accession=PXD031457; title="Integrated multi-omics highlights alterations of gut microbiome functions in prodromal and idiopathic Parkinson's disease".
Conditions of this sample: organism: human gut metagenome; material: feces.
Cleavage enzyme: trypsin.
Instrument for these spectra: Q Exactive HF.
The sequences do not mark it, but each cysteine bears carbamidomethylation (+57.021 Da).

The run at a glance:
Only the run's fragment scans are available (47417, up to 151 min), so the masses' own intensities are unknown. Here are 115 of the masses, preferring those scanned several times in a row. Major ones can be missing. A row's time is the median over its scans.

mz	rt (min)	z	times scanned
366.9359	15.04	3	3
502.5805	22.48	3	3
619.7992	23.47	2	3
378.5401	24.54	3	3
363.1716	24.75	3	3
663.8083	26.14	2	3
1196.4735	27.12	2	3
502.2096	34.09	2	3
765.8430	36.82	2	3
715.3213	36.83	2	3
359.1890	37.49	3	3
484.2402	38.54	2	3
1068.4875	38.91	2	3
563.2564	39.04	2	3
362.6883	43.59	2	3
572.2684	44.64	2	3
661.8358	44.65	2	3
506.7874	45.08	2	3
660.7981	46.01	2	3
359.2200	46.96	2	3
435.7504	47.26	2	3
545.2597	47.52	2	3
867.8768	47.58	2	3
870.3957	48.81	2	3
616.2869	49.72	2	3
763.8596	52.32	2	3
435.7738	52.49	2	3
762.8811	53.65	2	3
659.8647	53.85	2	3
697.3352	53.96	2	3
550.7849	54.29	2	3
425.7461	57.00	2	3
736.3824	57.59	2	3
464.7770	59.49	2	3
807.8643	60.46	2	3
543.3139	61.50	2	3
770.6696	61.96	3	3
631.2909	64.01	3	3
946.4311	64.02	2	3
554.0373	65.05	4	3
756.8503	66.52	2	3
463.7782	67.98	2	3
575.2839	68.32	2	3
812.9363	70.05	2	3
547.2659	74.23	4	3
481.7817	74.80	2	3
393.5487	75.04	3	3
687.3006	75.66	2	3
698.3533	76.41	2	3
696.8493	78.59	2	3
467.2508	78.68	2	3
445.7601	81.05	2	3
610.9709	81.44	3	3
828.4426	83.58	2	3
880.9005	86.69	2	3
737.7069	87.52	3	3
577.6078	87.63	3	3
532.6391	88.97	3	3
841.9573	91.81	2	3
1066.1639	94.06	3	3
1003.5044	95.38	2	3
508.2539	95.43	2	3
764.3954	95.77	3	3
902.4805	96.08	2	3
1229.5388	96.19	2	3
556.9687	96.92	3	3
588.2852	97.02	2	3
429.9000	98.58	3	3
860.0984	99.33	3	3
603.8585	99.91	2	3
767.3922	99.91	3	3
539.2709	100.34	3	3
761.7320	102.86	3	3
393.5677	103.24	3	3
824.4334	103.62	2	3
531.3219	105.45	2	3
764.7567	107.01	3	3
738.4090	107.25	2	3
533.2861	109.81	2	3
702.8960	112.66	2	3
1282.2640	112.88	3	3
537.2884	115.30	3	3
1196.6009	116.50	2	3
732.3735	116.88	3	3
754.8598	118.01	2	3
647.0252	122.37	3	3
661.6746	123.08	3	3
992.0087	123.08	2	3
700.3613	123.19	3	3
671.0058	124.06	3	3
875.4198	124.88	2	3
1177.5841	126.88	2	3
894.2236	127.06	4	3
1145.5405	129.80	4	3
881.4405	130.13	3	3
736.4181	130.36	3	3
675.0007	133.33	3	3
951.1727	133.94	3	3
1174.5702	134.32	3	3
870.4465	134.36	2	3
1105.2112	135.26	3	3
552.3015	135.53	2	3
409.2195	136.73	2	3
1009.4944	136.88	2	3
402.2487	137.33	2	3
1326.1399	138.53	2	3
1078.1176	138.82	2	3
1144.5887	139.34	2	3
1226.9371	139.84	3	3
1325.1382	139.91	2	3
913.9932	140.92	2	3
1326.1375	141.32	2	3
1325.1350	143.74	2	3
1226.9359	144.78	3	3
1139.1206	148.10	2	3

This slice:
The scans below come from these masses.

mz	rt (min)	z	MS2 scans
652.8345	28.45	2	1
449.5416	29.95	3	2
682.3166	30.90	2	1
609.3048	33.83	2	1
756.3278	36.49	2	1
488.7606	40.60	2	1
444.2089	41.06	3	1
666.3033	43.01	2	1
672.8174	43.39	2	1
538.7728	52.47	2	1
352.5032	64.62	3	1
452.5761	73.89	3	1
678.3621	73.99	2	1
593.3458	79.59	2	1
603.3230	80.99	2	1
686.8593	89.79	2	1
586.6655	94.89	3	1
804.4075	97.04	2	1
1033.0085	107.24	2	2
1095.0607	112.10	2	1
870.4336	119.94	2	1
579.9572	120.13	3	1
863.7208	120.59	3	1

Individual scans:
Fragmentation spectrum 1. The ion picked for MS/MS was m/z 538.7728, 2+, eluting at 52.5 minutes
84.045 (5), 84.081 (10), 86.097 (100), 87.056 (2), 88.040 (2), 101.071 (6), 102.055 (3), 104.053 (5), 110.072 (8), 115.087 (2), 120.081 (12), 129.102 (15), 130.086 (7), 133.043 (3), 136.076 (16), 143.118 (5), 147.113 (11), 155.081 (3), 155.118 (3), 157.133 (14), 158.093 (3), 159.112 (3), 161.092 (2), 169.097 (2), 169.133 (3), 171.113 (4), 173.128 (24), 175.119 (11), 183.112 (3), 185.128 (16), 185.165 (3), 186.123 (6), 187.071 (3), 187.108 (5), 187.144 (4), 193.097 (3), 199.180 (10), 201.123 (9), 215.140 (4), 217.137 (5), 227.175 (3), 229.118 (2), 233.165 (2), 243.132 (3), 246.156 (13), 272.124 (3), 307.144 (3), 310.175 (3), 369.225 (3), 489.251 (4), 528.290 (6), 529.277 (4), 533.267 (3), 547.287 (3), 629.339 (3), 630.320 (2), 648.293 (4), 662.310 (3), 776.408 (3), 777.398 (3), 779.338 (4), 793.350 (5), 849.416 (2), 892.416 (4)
Match: IAIMDTADAR
Confidence: 0.99
Also possible: none found
Assigned peaks:
175.119  y1
246.156  y2
533.267  y5
648.293  y6
779.338  y7
892.416  y8
185.128  b2
158.093  y1-NH3
157.133  a2
86.097  imm. L/I
88.040  imm. D
104.053  imm. M

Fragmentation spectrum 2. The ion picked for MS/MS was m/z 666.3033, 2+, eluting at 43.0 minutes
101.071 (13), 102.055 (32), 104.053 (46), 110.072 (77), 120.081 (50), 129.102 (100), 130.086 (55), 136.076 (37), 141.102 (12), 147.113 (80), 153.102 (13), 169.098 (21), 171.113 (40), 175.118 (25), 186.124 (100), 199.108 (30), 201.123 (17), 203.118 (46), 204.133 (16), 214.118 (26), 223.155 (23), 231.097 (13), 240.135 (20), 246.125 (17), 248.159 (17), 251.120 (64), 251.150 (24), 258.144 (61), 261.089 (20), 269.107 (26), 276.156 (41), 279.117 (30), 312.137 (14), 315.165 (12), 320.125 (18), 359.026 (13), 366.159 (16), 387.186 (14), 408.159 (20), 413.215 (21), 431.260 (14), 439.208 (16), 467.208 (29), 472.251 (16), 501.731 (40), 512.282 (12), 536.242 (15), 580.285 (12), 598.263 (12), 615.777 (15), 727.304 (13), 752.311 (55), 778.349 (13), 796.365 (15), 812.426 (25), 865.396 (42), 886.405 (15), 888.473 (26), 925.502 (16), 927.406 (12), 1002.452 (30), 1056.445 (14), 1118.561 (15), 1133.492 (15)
Match: TPMHISEMEQ[Deamidated]K
Confidence: 0.99
Also possible: none found
Assigned peaks:
147.113  y1
276.156  y2
536.242  y4
752.311  y6
865.396  y7
1002.452  y8
501.731  y8++
1133.492  y9
615.777  y10++
199.108  b2
467.208  b4
580.285  b5
796.365  b7
927.406  b8
1056.445  b9
129.102  y1-H2O
130.086  y1-NH3
258.144  y2-H2O
387.186  y3-H2O
312.137  b3-H2O
778.349  b7-H2O
171.113  a2
439.208  a4
366.159  int. PMH
102.055  imm. E
104.053  imm. M
110.072  imm. H

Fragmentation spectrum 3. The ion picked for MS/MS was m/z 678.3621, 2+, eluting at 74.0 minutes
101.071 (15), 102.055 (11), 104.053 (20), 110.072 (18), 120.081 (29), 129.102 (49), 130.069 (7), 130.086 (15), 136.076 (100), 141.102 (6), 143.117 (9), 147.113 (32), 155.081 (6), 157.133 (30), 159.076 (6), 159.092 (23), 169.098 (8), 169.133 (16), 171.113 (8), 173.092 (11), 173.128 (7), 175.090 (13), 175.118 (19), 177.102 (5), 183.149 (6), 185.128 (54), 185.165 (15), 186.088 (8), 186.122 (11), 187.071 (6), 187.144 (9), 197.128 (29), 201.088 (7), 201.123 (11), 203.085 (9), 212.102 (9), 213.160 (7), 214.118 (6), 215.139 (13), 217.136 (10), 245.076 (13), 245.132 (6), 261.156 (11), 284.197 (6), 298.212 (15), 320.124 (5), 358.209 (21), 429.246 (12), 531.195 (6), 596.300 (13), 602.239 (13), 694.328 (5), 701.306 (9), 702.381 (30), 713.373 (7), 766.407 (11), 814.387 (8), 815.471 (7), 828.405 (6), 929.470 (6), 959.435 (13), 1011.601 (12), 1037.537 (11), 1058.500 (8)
Match: IALVMDHFAPNK
Confidence: 0.99
Also possible: none found
Assigned peaks:
147.113  y1
261.156  y2
358.209  y3
429.246  y4
713.373  y6
828.405  y7
959.435  y8
1058.500  y9
185.128  b2
298.212  b3
129.102  y1-H2O
130.086  y1-NH3
596.300  b11-H2O++
157.133  a2
284.197  int. ALV
104.053  imm. M
110.072  imm. H
120.081  imm. F

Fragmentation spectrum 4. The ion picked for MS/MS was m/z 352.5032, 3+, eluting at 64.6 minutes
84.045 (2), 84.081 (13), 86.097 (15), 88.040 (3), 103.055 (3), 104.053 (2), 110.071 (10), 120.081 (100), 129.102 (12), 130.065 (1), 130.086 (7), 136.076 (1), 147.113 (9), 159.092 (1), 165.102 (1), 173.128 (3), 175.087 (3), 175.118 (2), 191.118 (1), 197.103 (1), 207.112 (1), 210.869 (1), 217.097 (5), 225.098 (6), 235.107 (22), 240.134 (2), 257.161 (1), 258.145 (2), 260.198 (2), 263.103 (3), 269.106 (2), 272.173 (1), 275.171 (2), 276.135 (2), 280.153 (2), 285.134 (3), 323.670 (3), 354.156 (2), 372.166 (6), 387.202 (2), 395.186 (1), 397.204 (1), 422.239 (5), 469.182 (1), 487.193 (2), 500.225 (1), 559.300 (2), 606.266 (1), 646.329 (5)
Match: FDFSHFQK
Confidence: 0.99
Also possible: none found
Assigned peaks:
147.113  y1
275.171  y2
422.239  y3
559.300  y4
280.153  y4++
646.329  y5
323.670  y5++
397.204  y6++
263.103  b2
129.102  y1-H2O
130.086  y1-NH3
257.161  y2-H2O
258.145  y2-NH3
235.107  a2
197.103  int. SH-CO
225.098  int. SH
276.135  int. FQ
285.134  int. HF
354.156  int. FSH-H2O
372.166  int. FSH
487.193  int. DFSH
500.225  int. SHFQ
84.045  imm. Q-NH3
84.081  imm. K-NH3
88.040  imm. D
110.071  imm. H
120.081  imm. F

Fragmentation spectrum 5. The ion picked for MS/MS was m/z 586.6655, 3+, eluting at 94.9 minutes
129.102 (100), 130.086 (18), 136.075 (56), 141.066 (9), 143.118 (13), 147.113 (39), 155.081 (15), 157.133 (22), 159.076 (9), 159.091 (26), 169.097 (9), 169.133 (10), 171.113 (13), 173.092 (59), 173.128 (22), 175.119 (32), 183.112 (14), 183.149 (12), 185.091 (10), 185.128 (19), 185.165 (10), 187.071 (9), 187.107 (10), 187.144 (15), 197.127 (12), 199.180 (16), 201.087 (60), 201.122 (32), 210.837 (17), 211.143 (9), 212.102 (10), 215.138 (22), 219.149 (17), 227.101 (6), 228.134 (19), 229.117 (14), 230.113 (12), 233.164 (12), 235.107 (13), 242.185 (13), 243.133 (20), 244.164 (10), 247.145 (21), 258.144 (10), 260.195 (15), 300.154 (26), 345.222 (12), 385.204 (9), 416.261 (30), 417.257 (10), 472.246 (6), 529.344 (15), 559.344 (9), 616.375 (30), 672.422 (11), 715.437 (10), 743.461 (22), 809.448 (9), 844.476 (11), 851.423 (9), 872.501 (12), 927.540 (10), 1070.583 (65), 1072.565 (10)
Match: AEVFLKPEEVSLAIGR
Confidence: 0.99
Also possible: none found
Assigned peaks:
175.119  y1
345.222  y3
416.261  y4
529.344  y5
616.375  y6
715.437  y7
844.476  y8
1070.583  y10
201.087  b2
300.154  b3
173.092  a2

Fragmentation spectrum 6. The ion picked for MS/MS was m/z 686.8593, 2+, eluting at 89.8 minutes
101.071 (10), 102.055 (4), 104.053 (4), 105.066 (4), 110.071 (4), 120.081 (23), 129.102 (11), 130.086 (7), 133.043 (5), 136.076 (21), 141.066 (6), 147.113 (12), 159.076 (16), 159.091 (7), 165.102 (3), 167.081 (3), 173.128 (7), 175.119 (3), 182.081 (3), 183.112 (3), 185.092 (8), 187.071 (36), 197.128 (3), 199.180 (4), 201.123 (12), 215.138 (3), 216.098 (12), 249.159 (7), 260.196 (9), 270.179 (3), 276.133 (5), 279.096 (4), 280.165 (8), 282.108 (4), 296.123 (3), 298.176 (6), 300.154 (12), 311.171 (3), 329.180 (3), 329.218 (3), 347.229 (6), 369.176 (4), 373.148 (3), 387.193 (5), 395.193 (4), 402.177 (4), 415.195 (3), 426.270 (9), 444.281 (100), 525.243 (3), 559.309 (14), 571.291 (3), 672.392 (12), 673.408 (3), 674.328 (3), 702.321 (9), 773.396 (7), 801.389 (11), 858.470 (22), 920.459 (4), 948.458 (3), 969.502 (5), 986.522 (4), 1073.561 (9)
Match: GELSQWIDPSIK
Confidence: 0.99
Also possible: none found
Assigned peaks:
147.113  y1
260.196  y2
347.229  y3
444.281  y4
559.309  y5
672.392  y6
858.470  y7
986.522  y8
1073.561  y9
187.071  b2
300.154  b3
129.102  y1-H2O
130.086  y1-NH3
329.218  y3-H2O
426.270  y4-H2O
969.502  y8-NH3
369.176  b4-H2O
159.076  a2
167.081  int. PS-H2O
173.128  int. LS-CO
183.112  int. LS-H2O
185.092  int. PS
201.123  int. LS
216.098  int. SQ
280.165  int. PSI-H2O
298.176  int. PSI
311.171  int. LSQ-H2O
329.180  int. LSQ
402.177  int. SQW
415.195  int. WID
101.071  imm. Q
102.055  imm. E
159.091  imm. W

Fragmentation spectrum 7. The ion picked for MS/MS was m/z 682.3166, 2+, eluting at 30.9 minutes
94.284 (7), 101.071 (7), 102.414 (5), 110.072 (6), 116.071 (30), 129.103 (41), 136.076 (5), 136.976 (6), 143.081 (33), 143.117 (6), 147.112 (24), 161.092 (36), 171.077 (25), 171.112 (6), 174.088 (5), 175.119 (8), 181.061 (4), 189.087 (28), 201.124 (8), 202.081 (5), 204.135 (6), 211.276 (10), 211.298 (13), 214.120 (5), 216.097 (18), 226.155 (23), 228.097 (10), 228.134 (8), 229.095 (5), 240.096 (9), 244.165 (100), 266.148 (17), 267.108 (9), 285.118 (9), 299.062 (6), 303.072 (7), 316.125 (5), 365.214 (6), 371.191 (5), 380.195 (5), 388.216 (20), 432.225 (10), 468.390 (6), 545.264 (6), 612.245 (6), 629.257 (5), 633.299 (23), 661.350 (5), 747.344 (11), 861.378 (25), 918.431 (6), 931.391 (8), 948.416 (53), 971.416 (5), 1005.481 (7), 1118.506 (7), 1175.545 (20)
Match: STGGLSNNSNGMPK
Confidence: 0.99
Also possible: none found
Assigned peaks:
147.112  y1
244.165  y2
432.225  y4
633.299  y6
747.344  y7
861.378  y8
948.416  y9
1175.545  y12
189.087  b2
129.103  y1-H2O
226.155  y2-H2O
931.391  y9-NH3
171.077  b2-H2O
228.097  b3-H2O
285.118  b4-H2O
971.416  b11-H2O
161.092  a2
143.117  int. GL-CO
171.112  int. GL
174.088  int. SN-CO
201.124  int. LS
202.081  int. SN
216.097  int. TGG
228.134  int. GGL
316.125  int. SNN

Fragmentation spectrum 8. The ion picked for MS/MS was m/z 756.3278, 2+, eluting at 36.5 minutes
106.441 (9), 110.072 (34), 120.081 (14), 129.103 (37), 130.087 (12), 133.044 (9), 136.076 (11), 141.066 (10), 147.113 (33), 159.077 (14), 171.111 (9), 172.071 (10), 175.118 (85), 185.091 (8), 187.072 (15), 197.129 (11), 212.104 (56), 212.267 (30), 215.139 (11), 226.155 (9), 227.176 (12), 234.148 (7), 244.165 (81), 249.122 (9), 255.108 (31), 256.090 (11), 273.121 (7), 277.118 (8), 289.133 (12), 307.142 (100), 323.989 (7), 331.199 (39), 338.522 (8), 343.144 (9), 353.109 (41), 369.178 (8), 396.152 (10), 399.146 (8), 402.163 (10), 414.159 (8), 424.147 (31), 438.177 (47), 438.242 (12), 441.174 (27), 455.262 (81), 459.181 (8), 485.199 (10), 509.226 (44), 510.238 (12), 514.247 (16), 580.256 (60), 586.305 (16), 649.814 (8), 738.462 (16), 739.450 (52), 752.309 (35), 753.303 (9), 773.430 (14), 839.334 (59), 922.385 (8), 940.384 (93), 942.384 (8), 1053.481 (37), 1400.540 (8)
Match: ADNGTITSGDAAMCK
Confidence: 0.99
Also possible: none found
Assigned peaks:
147.113  y1
307.142  y2
438.177  y3
509.226  y4
580.256  y5
752.309  y7
839.334  y8
940.384  y9
1053.481  y10
187.072  b2
459.181  b5
129.103  y1-H2O
130.087  y1-NH3
289.133  y2-H2O
922.385  y9-H2O
441.174  b5-H2O
159.077  a2
273.121  a3
133.044  imm. C(cam)

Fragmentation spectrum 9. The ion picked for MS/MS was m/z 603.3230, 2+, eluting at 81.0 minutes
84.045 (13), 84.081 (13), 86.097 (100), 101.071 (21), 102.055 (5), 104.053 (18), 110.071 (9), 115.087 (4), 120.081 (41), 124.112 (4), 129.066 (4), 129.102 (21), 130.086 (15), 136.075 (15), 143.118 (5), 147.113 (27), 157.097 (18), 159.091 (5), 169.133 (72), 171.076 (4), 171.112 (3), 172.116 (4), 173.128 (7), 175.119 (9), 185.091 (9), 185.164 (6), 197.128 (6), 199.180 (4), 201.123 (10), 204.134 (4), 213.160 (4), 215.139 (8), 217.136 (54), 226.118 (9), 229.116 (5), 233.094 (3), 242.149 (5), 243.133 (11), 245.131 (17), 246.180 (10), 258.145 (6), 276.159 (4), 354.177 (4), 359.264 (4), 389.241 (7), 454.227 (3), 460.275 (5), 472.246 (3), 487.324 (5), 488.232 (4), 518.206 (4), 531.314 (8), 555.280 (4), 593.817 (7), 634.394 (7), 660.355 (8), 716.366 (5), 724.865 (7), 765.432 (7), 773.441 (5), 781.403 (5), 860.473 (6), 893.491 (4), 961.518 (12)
Match: LMTSIEAALEK
Confidence: 0.90
Also possible: none found
Assigned peaks:
147.113  y1
276.159  y2
389.241  y3
460.275  y4
531.314  y5
660.355  y6
773.441  y7
860.473  y8
961.518  y9
245.131  b2
129.102  y1-H2O
130.086  y1-NH3
258.145  y2-H2O
217.136  a2
84.045  imm. E-H2O
84.081  imm. K-NH3
86.097  imm. L/I
102.055  imm. E
104.053  imm. M

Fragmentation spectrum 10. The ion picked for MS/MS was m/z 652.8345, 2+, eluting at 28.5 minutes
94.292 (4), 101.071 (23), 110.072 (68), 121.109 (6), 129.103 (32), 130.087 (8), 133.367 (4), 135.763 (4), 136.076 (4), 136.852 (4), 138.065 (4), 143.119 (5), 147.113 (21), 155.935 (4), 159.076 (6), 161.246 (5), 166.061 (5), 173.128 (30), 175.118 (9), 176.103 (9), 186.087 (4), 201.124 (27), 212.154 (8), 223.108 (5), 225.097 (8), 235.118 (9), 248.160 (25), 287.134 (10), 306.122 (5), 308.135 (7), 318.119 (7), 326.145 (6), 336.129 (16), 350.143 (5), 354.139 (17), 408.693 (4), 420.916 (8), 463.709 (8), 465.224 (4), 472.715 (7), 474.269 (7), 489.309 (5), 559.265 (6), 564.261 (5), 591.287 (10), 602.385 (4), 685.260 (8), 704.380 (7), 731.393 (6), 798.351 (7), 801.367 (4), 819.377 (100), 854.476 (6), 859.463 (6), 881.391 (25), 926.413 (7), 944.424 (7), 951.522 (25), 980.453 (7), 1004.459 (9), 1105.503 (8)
Match: ESHPHDIQITK
Confidence: 0.99
Also possible: none found
Assigned peaks:
147.113  y1
248.160  y2
489.309  y4
602.385  y5
854.476  y7
951.522  y8
354.139  b3
408.693  b7++
944.424  b8
472.715  b8++
129.103  y1-H2O
130.087  y1-NH3
336.129  b3-H2O
685.260  b6-H2O
798.351  b7-H2O
926.413  b8-H2O
463.709  b8-H2O++
326.145  a3
350.143  int. PHD
591.287  int. PHDIQ
101.071  imm. Q
110.072  imm. H

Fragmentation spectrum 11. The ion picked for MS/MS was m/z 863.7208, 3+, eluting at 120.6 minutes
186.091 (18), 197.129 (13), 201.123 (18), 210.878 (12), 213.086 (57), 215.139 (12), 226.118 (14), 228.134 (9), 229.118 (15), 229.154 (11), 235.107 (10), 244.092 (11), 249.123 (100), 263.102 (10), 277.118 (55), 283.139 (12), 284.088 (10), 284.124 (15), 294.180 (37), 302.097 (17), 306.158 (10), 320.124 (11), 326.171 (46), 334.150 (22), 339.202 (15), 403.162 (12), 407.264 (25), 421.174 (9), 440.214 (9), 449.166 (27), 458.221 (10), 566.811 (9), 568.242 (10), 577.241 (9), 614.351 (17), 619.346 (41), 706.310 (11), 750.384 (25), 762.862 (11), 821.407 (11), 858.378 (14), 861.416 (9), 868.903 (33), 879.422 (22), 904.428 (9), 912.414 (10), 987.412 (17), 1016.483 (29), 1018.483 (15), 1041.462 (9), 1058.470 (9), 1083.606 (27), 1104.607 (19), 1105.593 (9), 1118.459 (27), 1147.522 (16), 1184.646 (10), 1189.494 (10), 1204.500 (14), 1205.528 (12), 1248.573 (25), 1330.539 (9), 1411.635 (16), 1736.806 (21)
Match: FEGDFWAPDLYTMHEMPDLFK
Confidence: 0.99
Also possible: none found
Assigned peaks:
294.180  y2
407.264  y3
619.346  y5
750.384  y6
879.422  y7
440.214  y7++
1016.483  y8
1147.522  y9
1248.573  y10
1411.635  y11
762.862  y12++
1736.806  y14
868.903  y14++
904.428  y15++
277.118  b2
449.166  b4
861.416  y7-H2O
249.123  a2
421.174  a4
201.123  int. DL-CO
213.086  int. PD
229.118  int. DL
235.107  int. DF-CO
263.102  int. DF
284.088  int. EGD-H2O
284.124  int. APD
302.097  int. EGD
320.124  int. GDF
326.171  int. PDL

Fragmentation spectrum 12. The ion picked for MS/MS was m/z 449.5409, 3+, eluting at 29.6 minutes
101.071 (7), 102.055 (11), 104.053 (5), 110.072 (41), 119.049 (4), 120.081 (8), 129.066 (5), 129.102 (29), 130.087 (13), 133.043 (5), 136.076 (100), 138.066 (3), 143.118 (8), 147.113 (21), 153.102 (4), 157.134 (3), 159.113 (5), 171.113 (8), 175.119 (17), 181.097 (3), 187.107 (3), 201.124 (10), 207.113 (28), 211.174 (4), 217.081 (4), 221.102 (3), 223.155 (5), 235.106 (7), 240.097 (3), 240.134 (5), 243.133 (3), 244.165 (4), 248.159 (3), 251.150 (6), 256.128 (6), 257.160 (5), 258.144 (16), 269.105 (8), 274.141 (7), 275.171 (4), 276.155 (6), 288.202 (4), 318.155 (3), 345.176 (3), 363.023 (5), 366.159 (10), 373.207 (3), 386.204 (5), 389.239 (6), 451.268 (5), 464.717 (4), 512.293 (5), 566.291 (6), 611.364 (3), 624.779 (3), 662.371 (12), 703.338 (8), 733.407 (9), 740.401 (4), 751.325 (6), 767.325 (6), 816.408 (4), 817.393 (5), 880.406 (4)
Against scan 2, this peptide measures about 15.01 Da heavier. Shared peaks include that scan's y1. Moved by the same mass: scan 2's y6 to 767.325, y7 to 880.406.
Match: TPMHISEM[Oxidation]EQK
Confidence: 0.85
Also possible: TPM[Oxidation]HISEMEQK 0.05
The site of the modification is ambiguous.
Assigned peaks for the leading candidate:
147.113  y1
275.171  y2
767.325  y6
880.406  y7
129.102  y1-H2O
130.087  y1-NH3
257.160  y2-H2O
258.144  y2-NH3
386.204  y3-H2O
816.408  y7-CH4SO
181.097  b2-H2O
171.113  a2
366.159  int. PMH
101.071  imm. Q
102.055  imm. E
104.053  imm. M
110.072  imm. H

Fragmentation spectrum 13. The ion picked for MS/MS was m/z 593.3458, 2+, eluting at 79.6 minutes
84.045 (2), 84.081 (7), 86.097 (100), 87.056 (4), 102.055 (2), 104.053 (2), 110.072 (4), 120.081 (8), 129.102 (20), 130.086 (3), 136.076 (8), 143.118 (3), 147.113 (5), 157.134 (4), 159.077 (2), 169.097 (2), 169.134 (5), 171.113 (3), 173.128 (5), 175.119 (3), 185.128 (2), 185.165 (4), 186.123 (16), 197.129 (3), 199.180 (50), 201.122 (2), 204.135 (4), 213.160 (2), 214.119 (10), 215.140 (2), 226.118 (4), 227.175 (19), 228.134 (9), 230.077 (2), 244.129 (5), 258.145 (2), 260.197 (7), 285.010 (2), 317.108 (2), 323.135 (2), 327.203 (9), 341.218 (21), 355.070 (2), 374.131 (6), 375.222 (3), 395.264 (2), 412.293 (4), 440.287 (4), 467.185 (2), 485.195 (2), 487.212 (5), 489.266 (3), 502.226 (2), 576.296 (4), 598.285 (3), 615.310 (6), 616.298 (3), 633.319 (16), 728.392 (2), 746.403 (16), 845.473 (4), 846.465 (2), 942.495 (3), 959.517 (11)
Match: IINVLGSDNKL
Confidence: 0.99
Also possible: none found
Assigned peaks:
260.197  y2
489.266  y4
576.296  y5
633.319  y6
746.403  y7
845.473  y8
959.517  y9
227.175  b2
341.218  b3
440.287  b4
615.310  y6-H2O
616.298  y6-NH3
728.392  y7-H2O
942.495  y9-NH3
199.180  a2
412.293  a4
143.118  int. LG-CO
171.113  int. LG
185.165  int. VL-CO
186.123  int. NV-CO
213.160  int. VL
214.119  int. NV
228.134  int. IN
230.077  int. DN
258.145  int. LGS
317.108  int. SDN
327.203  int. INV
374.131  int. GSDN
84.081  imm. K-NH3
86.097  imm. L/I
87.056  imm. N

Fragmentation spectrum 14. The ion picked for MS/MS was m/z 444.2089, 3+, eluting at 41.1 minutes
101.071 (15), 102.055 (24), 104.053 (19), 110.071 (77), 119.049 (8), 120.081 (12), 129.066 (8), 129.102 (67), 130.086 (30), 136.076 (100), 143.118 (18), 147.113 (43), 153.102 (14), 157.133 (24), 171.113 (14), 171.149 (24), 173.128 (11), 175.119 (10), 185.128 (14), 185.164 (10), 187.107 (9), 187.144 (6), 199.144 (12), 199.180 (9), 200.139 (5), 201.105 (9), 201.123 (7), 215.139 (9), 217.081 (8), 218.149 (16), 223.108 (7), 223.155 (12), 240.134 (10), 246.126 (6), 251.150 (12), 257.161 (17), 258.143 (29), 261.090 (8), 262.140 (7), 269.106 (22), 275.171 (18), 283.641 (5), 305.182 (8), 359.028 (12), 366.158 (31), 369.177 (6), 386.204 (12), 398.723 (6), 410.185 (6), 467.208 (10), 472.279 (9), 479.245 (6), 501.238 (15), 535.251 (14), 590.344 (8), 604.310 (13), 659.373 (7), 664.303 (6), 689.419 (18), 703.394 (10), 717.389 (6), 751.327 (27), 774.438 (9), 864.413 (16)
Relative to scan 2, the neutral mass is about 0.99 Da lighter. Shared peaks include scan 2's b4 and y1. Moved by the same mass, divided by the ion's charge: scan 2's y2 to 275.171, y4 to 535.251, y6 to 751.327, y7 to 864.413, y8++ to 501.238.
Match: TPMHISEMEQK
Confidence: 0.99
Also possible: none found
Assigned peaks:
147.113  y1
275.171  y2
535.251  y4
751.327  y6
864.413  y7
501.238  y8++
467.208  b4
129.102  y1-H2O
130.086  y1-NH3
257.161  y2-H2O
258.143  y2-NH3
386.204  y3-H2O
171.113  a2
366.158  int. PMH
479.245  int. PMHI
101.071  imm. Q
102.055  imm. E
104.053  imm. M
110.071  imm. H

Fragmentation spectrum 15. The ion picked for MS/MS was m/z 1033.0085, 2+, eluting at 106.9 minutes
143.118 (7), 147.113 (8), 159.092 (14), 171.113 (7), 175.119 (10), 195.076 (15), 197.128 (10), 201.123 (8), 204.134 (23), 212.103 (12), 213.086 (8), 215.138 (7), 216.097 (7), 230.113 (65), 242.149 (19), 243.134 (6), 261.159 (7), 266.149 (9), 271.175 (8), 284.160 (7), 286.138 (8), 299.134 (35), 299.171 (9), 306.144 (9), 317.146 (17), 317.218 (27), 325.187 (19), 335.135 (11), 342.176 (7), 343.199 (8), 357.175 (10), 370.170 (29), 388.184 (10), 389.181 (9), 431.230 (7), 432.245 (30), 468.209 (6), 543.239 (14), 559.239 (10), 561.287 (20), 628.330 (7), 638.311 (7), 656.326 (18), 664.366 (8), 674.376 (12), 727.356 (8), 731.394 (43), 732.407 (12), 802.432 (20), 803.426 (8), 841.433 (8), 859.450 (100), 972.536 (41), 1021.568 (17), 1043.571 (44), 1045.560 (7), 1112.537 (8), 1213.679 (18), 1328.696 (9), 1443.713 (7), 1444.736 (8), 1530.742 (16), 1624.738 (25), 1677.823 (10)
Match: none found

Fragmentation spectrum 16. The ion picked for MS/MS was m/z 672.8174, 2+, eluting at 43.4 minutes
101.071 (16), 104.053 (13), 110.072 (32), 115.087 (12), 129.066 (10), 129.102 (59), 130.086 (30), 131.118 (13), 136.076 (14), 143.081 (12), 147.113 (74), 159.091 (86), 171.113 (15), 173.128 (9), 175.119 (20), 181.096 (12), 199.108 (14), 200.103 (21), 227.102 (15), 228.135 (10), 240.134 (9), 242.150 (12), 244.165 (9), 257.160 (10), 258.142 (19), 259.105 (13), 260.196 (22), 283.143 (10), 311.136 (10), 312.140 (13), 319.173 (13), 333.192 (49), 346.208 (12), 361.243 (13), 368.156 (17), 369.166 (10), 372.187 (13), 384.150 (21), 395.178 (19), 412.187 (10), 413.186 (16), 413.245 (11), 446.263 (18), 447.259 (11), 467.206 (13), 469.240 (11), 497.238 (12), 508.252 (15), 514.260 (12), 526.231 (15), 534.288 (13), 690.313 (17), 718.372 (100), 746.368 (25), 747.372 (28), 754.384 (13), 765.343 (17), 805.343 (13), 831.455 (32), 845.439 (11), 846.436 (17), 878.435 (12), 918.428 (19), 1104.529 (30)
Match: TPMHISE[Methyl]MEQK
Confidence: 0.45
Also possible: TPMHISEME[Methyl]QK 0.45; anything else 0.10
The site of the modification is ambiguous.
Assigned peaks for the leading candidate:
147.113  y1
765.343  y6
878.435  y7
508.252  y8++
199.108  b2
467.206  b4
129.102  y1-H2O
130.086  y1-NH3
257.160  y2-H2O
258.142  y2-NH3
181.096  b2-H2O
312.140  b3-H2O
171.113  a2
101.071  imm. Q
104.053  imm. M
110.072  imm. H

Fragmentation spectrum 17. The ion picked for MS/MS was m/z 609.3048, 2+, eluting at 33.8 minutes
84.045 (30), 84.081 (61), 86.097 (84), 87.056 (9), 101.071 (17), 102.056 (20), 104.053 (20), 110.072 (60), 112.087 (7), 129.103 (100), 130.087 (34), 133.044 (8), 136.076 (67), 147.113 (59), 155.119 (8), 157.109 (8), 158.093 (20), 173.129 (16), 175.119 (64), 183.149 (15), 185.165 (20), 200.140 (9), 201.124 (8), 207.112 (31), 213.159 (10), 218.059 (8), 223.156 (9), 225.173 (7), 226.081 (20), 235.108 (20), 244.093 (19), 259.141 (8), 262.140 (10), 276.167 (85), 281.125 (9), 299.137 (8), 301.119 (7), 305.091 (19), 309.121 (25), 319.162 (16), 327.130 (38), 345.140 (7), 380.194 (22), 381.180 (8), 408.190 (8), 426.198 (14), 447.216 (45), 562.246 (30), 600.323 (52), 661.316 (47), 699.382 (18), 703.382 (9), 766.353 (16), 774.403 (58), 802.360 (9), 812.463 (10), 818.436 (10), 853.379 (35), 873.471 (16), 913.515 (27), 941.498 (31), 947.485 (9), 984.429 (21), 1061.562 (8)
Match: ENTVIVDGAGDK
Confidence: 0.99
Also possible: none found
Assigned peaks:
147.113  y1
262.140  y2
319.162  y3
447.216  y5
562.246  y6
661.316  y7
774.403  y8
873.471  y9
244.093  b2
345.140  b3
129.103  y1-H2O
130.087  y1-NH3
226.081  b2-H2O
327.130  b3-H2O
426.198  b4-H2O
102.056  a1
84.045  imm. E-H2O
84.081  imm. K-NH3
86.097  imm. L/I
87.056  imm. N
Looks chimeric with: RIEAATGIETR (2+), giving y1 175.119, y2 276.167, b7 699.382, b8 812.463, y8 818.436, y9 947.485

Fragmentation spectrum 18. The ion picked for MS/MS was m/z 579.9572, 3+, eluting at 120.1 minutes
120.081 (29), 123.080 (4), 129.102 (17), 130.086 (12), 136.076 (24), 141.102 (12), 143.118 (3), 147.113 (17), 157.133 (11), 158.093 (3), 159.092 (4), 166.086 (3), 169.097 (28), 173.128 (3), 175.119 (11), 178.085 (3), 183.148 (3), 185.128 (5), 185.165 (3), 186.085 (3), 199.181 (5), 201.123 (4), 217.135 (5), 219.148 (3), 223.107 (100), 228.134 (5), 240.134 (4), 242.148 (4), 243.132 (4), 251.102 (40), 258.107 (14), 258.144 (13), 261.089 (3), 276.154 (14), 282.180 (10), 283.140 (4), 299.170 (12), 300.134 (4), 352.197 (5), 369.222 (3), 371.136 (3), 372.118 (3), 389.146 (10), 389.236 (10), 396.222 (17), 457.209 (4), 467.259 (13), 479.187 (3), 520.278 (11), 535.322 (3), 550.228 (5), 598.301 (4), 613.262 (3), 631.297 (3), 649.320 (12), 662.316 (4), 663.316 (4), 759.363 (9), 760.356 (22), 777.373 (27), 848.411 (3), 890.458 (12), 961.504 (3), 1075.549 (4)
Match: SYMPALNAIQEMIEK
Confidence: 0.65
Also possible: SYMPALNALQEMIEK 0.35
The I/L forms fit the peaks equally well.
Assigned peaks for the leading candidate:
147.113  y1
276.154  y2
389.236  y3
520.278  y4
649.320  y5
890.458  y7
961.504  y8
1075.549  y9
251.102  b2
479.187  b4
550.228  b5
663.316  b6
777.373  b7
848.411  b8
129.102  y1-H2O
130.086  y1-NH3
258.144  y2-H2O
760.356  y6-NH3
759.363  b7-H2O
223.107  a2
141.102  int. PA-CO
157.133  int. AL-CO
158.093  int. NA-CO
169.097  int. PA
185.128  int. AL
186.085  int. NA
228.134  int. LN
242.148  int. IQ
243.132  int. IE
258.107  int. QE
261.089  int. EM
282.180  int. PAL
299.170  int. ALN
371.136  int. QEM-H2O
389.146  int. QEM
396.222  int. PALN
467.259  int. PALNA
136.076  imm. Y

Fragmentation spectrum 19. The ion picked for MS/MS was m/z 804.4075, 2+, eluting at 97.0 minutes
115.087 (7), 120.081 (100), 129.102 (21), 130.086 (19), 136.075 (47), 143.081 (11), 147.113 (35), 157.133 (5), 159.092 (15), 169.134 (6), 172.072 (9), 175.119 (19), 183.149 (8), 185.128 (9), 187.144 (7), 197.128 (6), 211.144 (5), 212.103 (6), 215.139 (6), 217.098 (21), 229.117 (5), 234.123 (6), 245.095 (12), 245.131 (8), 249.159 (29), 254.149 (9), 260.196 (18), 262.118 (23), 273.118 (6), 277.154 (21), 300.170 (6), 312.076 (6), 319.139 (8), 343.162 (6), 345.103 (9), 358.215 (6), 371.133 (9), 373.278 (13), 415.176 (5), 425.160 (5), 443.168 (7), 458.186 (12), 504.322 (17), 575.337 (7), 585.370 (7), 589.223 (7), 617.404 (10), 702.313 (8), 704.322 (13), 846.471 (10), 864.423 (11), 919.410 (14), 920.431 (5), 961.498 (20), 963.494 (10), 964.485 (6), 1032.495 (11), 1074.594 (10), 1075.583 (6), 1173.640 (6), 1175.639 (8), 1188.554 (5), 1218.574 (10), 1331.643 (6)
Match: LYLWLTNPESSER
Confidence: 0.99
Also possible: none found
Assigned peaks:
175.119  y1
704.322  y6
919.410  y8
1032.495  y9
1218.574  y10
277.154  b2
249.159  a2
136.075  imm. Y
159.092  imm. W

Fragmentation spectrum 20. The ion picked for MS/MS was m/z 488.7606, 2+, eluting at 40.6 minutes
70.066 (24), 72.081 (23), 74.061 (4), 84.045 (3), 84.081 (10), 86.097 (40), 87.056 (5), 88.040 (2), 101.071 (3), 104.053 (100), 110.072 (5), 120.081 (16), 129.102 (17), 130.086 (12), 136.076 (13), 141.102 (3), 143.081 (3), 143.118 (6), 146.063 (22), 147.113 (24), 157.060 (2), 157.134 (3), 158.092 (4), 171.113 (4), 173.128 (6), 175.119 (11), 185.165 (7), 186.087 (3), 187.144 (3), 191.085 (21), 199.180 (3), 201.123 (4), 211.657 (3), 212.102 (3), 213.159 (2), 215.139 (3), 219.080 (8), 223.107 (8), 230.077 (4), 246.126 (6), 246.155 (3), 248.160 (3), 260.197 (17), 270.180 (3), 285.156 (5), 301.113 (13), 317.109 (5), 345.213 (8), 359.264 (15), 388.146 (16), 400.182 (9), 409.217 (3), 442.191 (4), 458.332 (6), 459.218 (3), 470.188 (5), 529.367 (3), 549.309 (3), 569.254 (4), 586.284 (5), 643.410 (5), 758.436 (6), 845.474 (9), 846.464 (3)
Match: MSDNAVVLK
Confidence: 0.99
Also possible: none found
Assigned peaks:
147.113  y1
260.197  y2
359.264  y3
458.332  y4
529.367  y5
643.410  y6
758.436  y7
845.474  y8
219.080  b2
129.102  y1-H2O
130.086  y1-NH3
191.085  a2
143.118  int. AV-CO
158.092  int. NA-CO
171.113  int. AV
185.165  int. VL-CO
186.087  int. NA
213.159  int. VL
230.077  int. DN
270.180  int. AVV
285.156  int. NAV
301.113  int. DNA
317.109  int. SDN
388.146  int. SDNA
400.182  int. DNAV
72.081  imm. V
84.081  imm. K-NH3
86.097  imm. L/I
87.056  imm. N
88.040  imm. D
104.053  imm. M

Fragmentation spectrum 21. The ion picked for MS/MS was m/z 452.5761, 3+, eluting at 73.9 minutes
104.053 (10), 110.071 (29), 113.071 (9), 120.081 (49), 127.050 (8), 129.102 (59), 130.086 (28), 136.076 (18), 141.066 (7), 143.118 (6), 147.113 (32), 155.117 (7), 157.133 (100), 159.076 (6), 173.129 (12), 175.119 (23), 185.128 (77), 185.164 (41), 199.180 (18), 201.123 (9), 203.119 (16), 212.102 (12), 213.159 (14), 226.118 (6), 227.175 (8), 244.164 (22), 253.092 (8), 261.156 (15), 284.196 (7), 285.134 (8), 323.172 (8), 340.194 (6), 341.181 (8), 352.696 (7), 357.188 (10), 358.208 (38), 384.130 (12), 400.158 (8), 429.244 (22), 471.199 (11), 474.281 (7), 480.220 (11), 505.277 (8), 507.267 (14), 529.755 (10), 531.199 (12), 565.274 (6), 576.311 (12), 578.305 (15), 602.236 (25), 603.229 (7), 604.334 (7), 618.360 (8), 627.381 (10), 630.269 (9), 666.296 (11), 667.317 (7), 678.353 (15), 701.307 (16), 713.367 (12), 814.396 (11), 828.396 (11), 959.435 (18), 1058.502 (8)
Same neutral mass as scan 3, at another charge and at about the same time. Shared peaks include scan 3's y1, y2, y3, y4, y6, y7, y8 and y9.
Match: IALVMDHFAPNK
Confidence: 0.99
Also possible: none found
Assigned peaks:
147.113  y1
261.156  y2
358.208  y3
429.244  y4
576.311  y5
713.367  y6
357.188  y6++
828.396  y7
959.435  y8
480.220  y8++
1058.502  y9
529.755  y9++
185.128  b2
129.102  y1-H2O
130.086  y1-NH3
340.194  y3-H2O
341.181  y3-NH3
157.133  a2
678.353  precursor++
185.164  int. LV-CO
212.102  int. PN
213.159  int. LV
253.092  int. DH
284.196  int. ALV
285.134  int. HF
384.130  int. MDH
400.158  int. DHF
471.199  int. DHFA
531.199  int. MDHF
104.053  imm. M
110.071  imm. H
120.081  imm. F

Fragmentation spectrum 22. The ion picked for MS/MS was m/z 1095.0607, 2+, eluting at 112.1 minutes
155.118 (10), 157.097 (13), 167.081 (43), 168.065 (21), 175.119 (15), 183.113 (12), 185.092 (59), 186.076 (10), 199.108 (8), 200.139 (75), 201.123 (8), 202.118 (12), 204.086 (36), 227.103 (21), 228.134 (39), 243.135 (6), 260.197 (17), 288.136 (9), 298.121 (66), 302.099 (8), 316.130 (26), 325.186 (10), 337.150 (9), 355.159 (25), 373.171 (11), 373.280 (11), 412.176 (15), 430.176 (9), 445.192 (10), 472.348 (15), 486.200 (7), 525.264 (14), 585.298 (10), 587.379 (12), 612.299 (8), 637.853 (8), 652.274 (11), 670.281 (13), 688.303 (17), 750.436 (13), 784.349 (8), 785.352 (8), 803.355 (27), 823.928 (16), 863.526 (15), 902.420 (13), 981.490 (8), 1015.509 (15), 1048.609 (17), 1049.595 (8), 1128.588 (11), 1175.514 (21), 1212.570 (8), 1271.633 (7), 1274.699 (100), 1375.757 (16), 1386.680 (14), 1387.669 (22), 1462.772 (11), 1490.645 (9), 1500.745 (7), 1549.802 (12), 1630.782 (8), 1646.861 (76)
Match: NIPSMPSSTPEGQLYDVLIK
Confidence: 0.99
Also possible: none found
Assigned peaks:
260.197  y2
373.280  y3
472.348  y4
587.379  y5
750.436  y6
863.526  y7
1048.609  y9
1274.699  y11
637.853  y11++
1375.757  y12
1462.772  y13
1549.802  y14
1646.861  y15
823.928  y15++
981.490  y18++
228.134  b2
325.186  b3
200.139  a2
298.121  int. PSM-H2O
316.130  int. PSM
373.171  int. PSST
525.264  int. PEGQL

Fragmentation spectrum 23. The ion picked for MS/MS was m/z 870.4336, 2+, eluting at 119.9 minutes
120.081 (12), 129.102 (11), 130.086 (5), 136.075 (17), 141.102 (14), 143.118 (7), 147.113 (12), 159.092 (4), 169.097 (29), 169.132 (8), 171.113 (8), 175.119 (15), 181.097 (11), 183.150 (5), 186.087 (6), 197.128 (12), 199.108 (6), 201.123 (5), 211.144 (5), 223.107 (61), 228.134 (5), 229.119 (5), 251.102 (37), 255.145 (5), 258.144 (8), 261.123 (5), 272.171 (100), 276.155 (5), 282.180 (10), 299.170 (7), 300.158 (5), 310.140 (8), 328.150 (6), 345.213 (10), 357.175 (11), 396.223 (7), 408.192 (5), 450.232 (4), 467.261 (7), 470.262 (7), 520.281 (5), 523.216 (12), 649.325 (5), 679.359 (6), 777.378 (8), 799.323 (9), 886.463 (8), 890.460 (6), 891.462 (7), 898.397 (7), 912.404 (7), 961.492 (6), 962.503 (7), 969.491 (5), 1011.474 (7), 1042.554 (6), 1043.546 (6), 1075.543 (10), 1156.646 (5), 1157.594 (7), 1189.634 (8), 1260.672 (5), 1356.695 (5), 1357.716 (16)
Match: SYMPALNAIQEMIEK at M+2
Confidence: 0.98
Also possible: none found
Assigned peaks:
147.113  y1
276.155  y2
520.281  y4
649.325  y5
777.378  y6
890.460  y7
1075.543  y9
1356.695  y12
251.102  b2
961.492  b9
129.102  y1-H2O
130.086  y1-NH3
258.144  y2-H2O
223.107  a2
282.180  int. PAL
299.170  int. ALN
396.223  int. PALN
467.261  int. PALNA
136.075  imm. Y
891.462  y7 13C
962.503  b9 13C

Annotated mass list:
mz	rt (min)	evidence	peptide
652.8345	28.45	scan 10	ESHPHDIQITK
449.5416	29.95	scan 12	TPMHISEM[Oxidation]EQK (site uncertain)
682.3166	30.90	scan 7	STGGLSNNSNGMPK
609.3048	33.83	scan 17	ENTVIVDGAGDK
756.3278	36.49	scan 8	ADNGTITSGDAAMCK
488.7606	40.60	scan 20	MSDNAVVLK
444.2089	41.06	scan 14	TPMHISEMEQK
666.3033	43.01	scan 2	TPMHISEMEQ[Deamidated]K
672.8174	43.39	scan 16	TPMHISE[Methyl]MEQK (site uncertain)
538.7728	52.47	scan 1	IAIMDTADAR
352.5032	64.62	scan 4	FDFSHFQK
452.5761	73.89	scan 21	IALVMDHFAPNK
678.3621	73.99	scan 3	IALVMDHFAPNK
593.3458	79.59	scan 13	IINVLGSDNKL
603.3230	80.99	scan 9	LMTSIEAALEK
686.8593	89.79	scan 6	GELSQWIDPSIK
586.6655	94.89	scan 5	AEVFLKPEEVSLAIGR
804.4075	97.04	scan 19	LYLWLTNPESSER
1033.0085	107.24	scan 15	not assigned
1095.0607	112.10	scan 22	NIPSMPSSTPEGQLYDVLIK
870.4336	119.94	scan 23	SYMPALNAIQEMIEK at M+2
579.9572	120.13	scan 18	SYMPALNAIQEMIEK (I or L uncertain)
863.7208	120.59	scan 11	FEGDFWAPDLYTMHEMPDLFK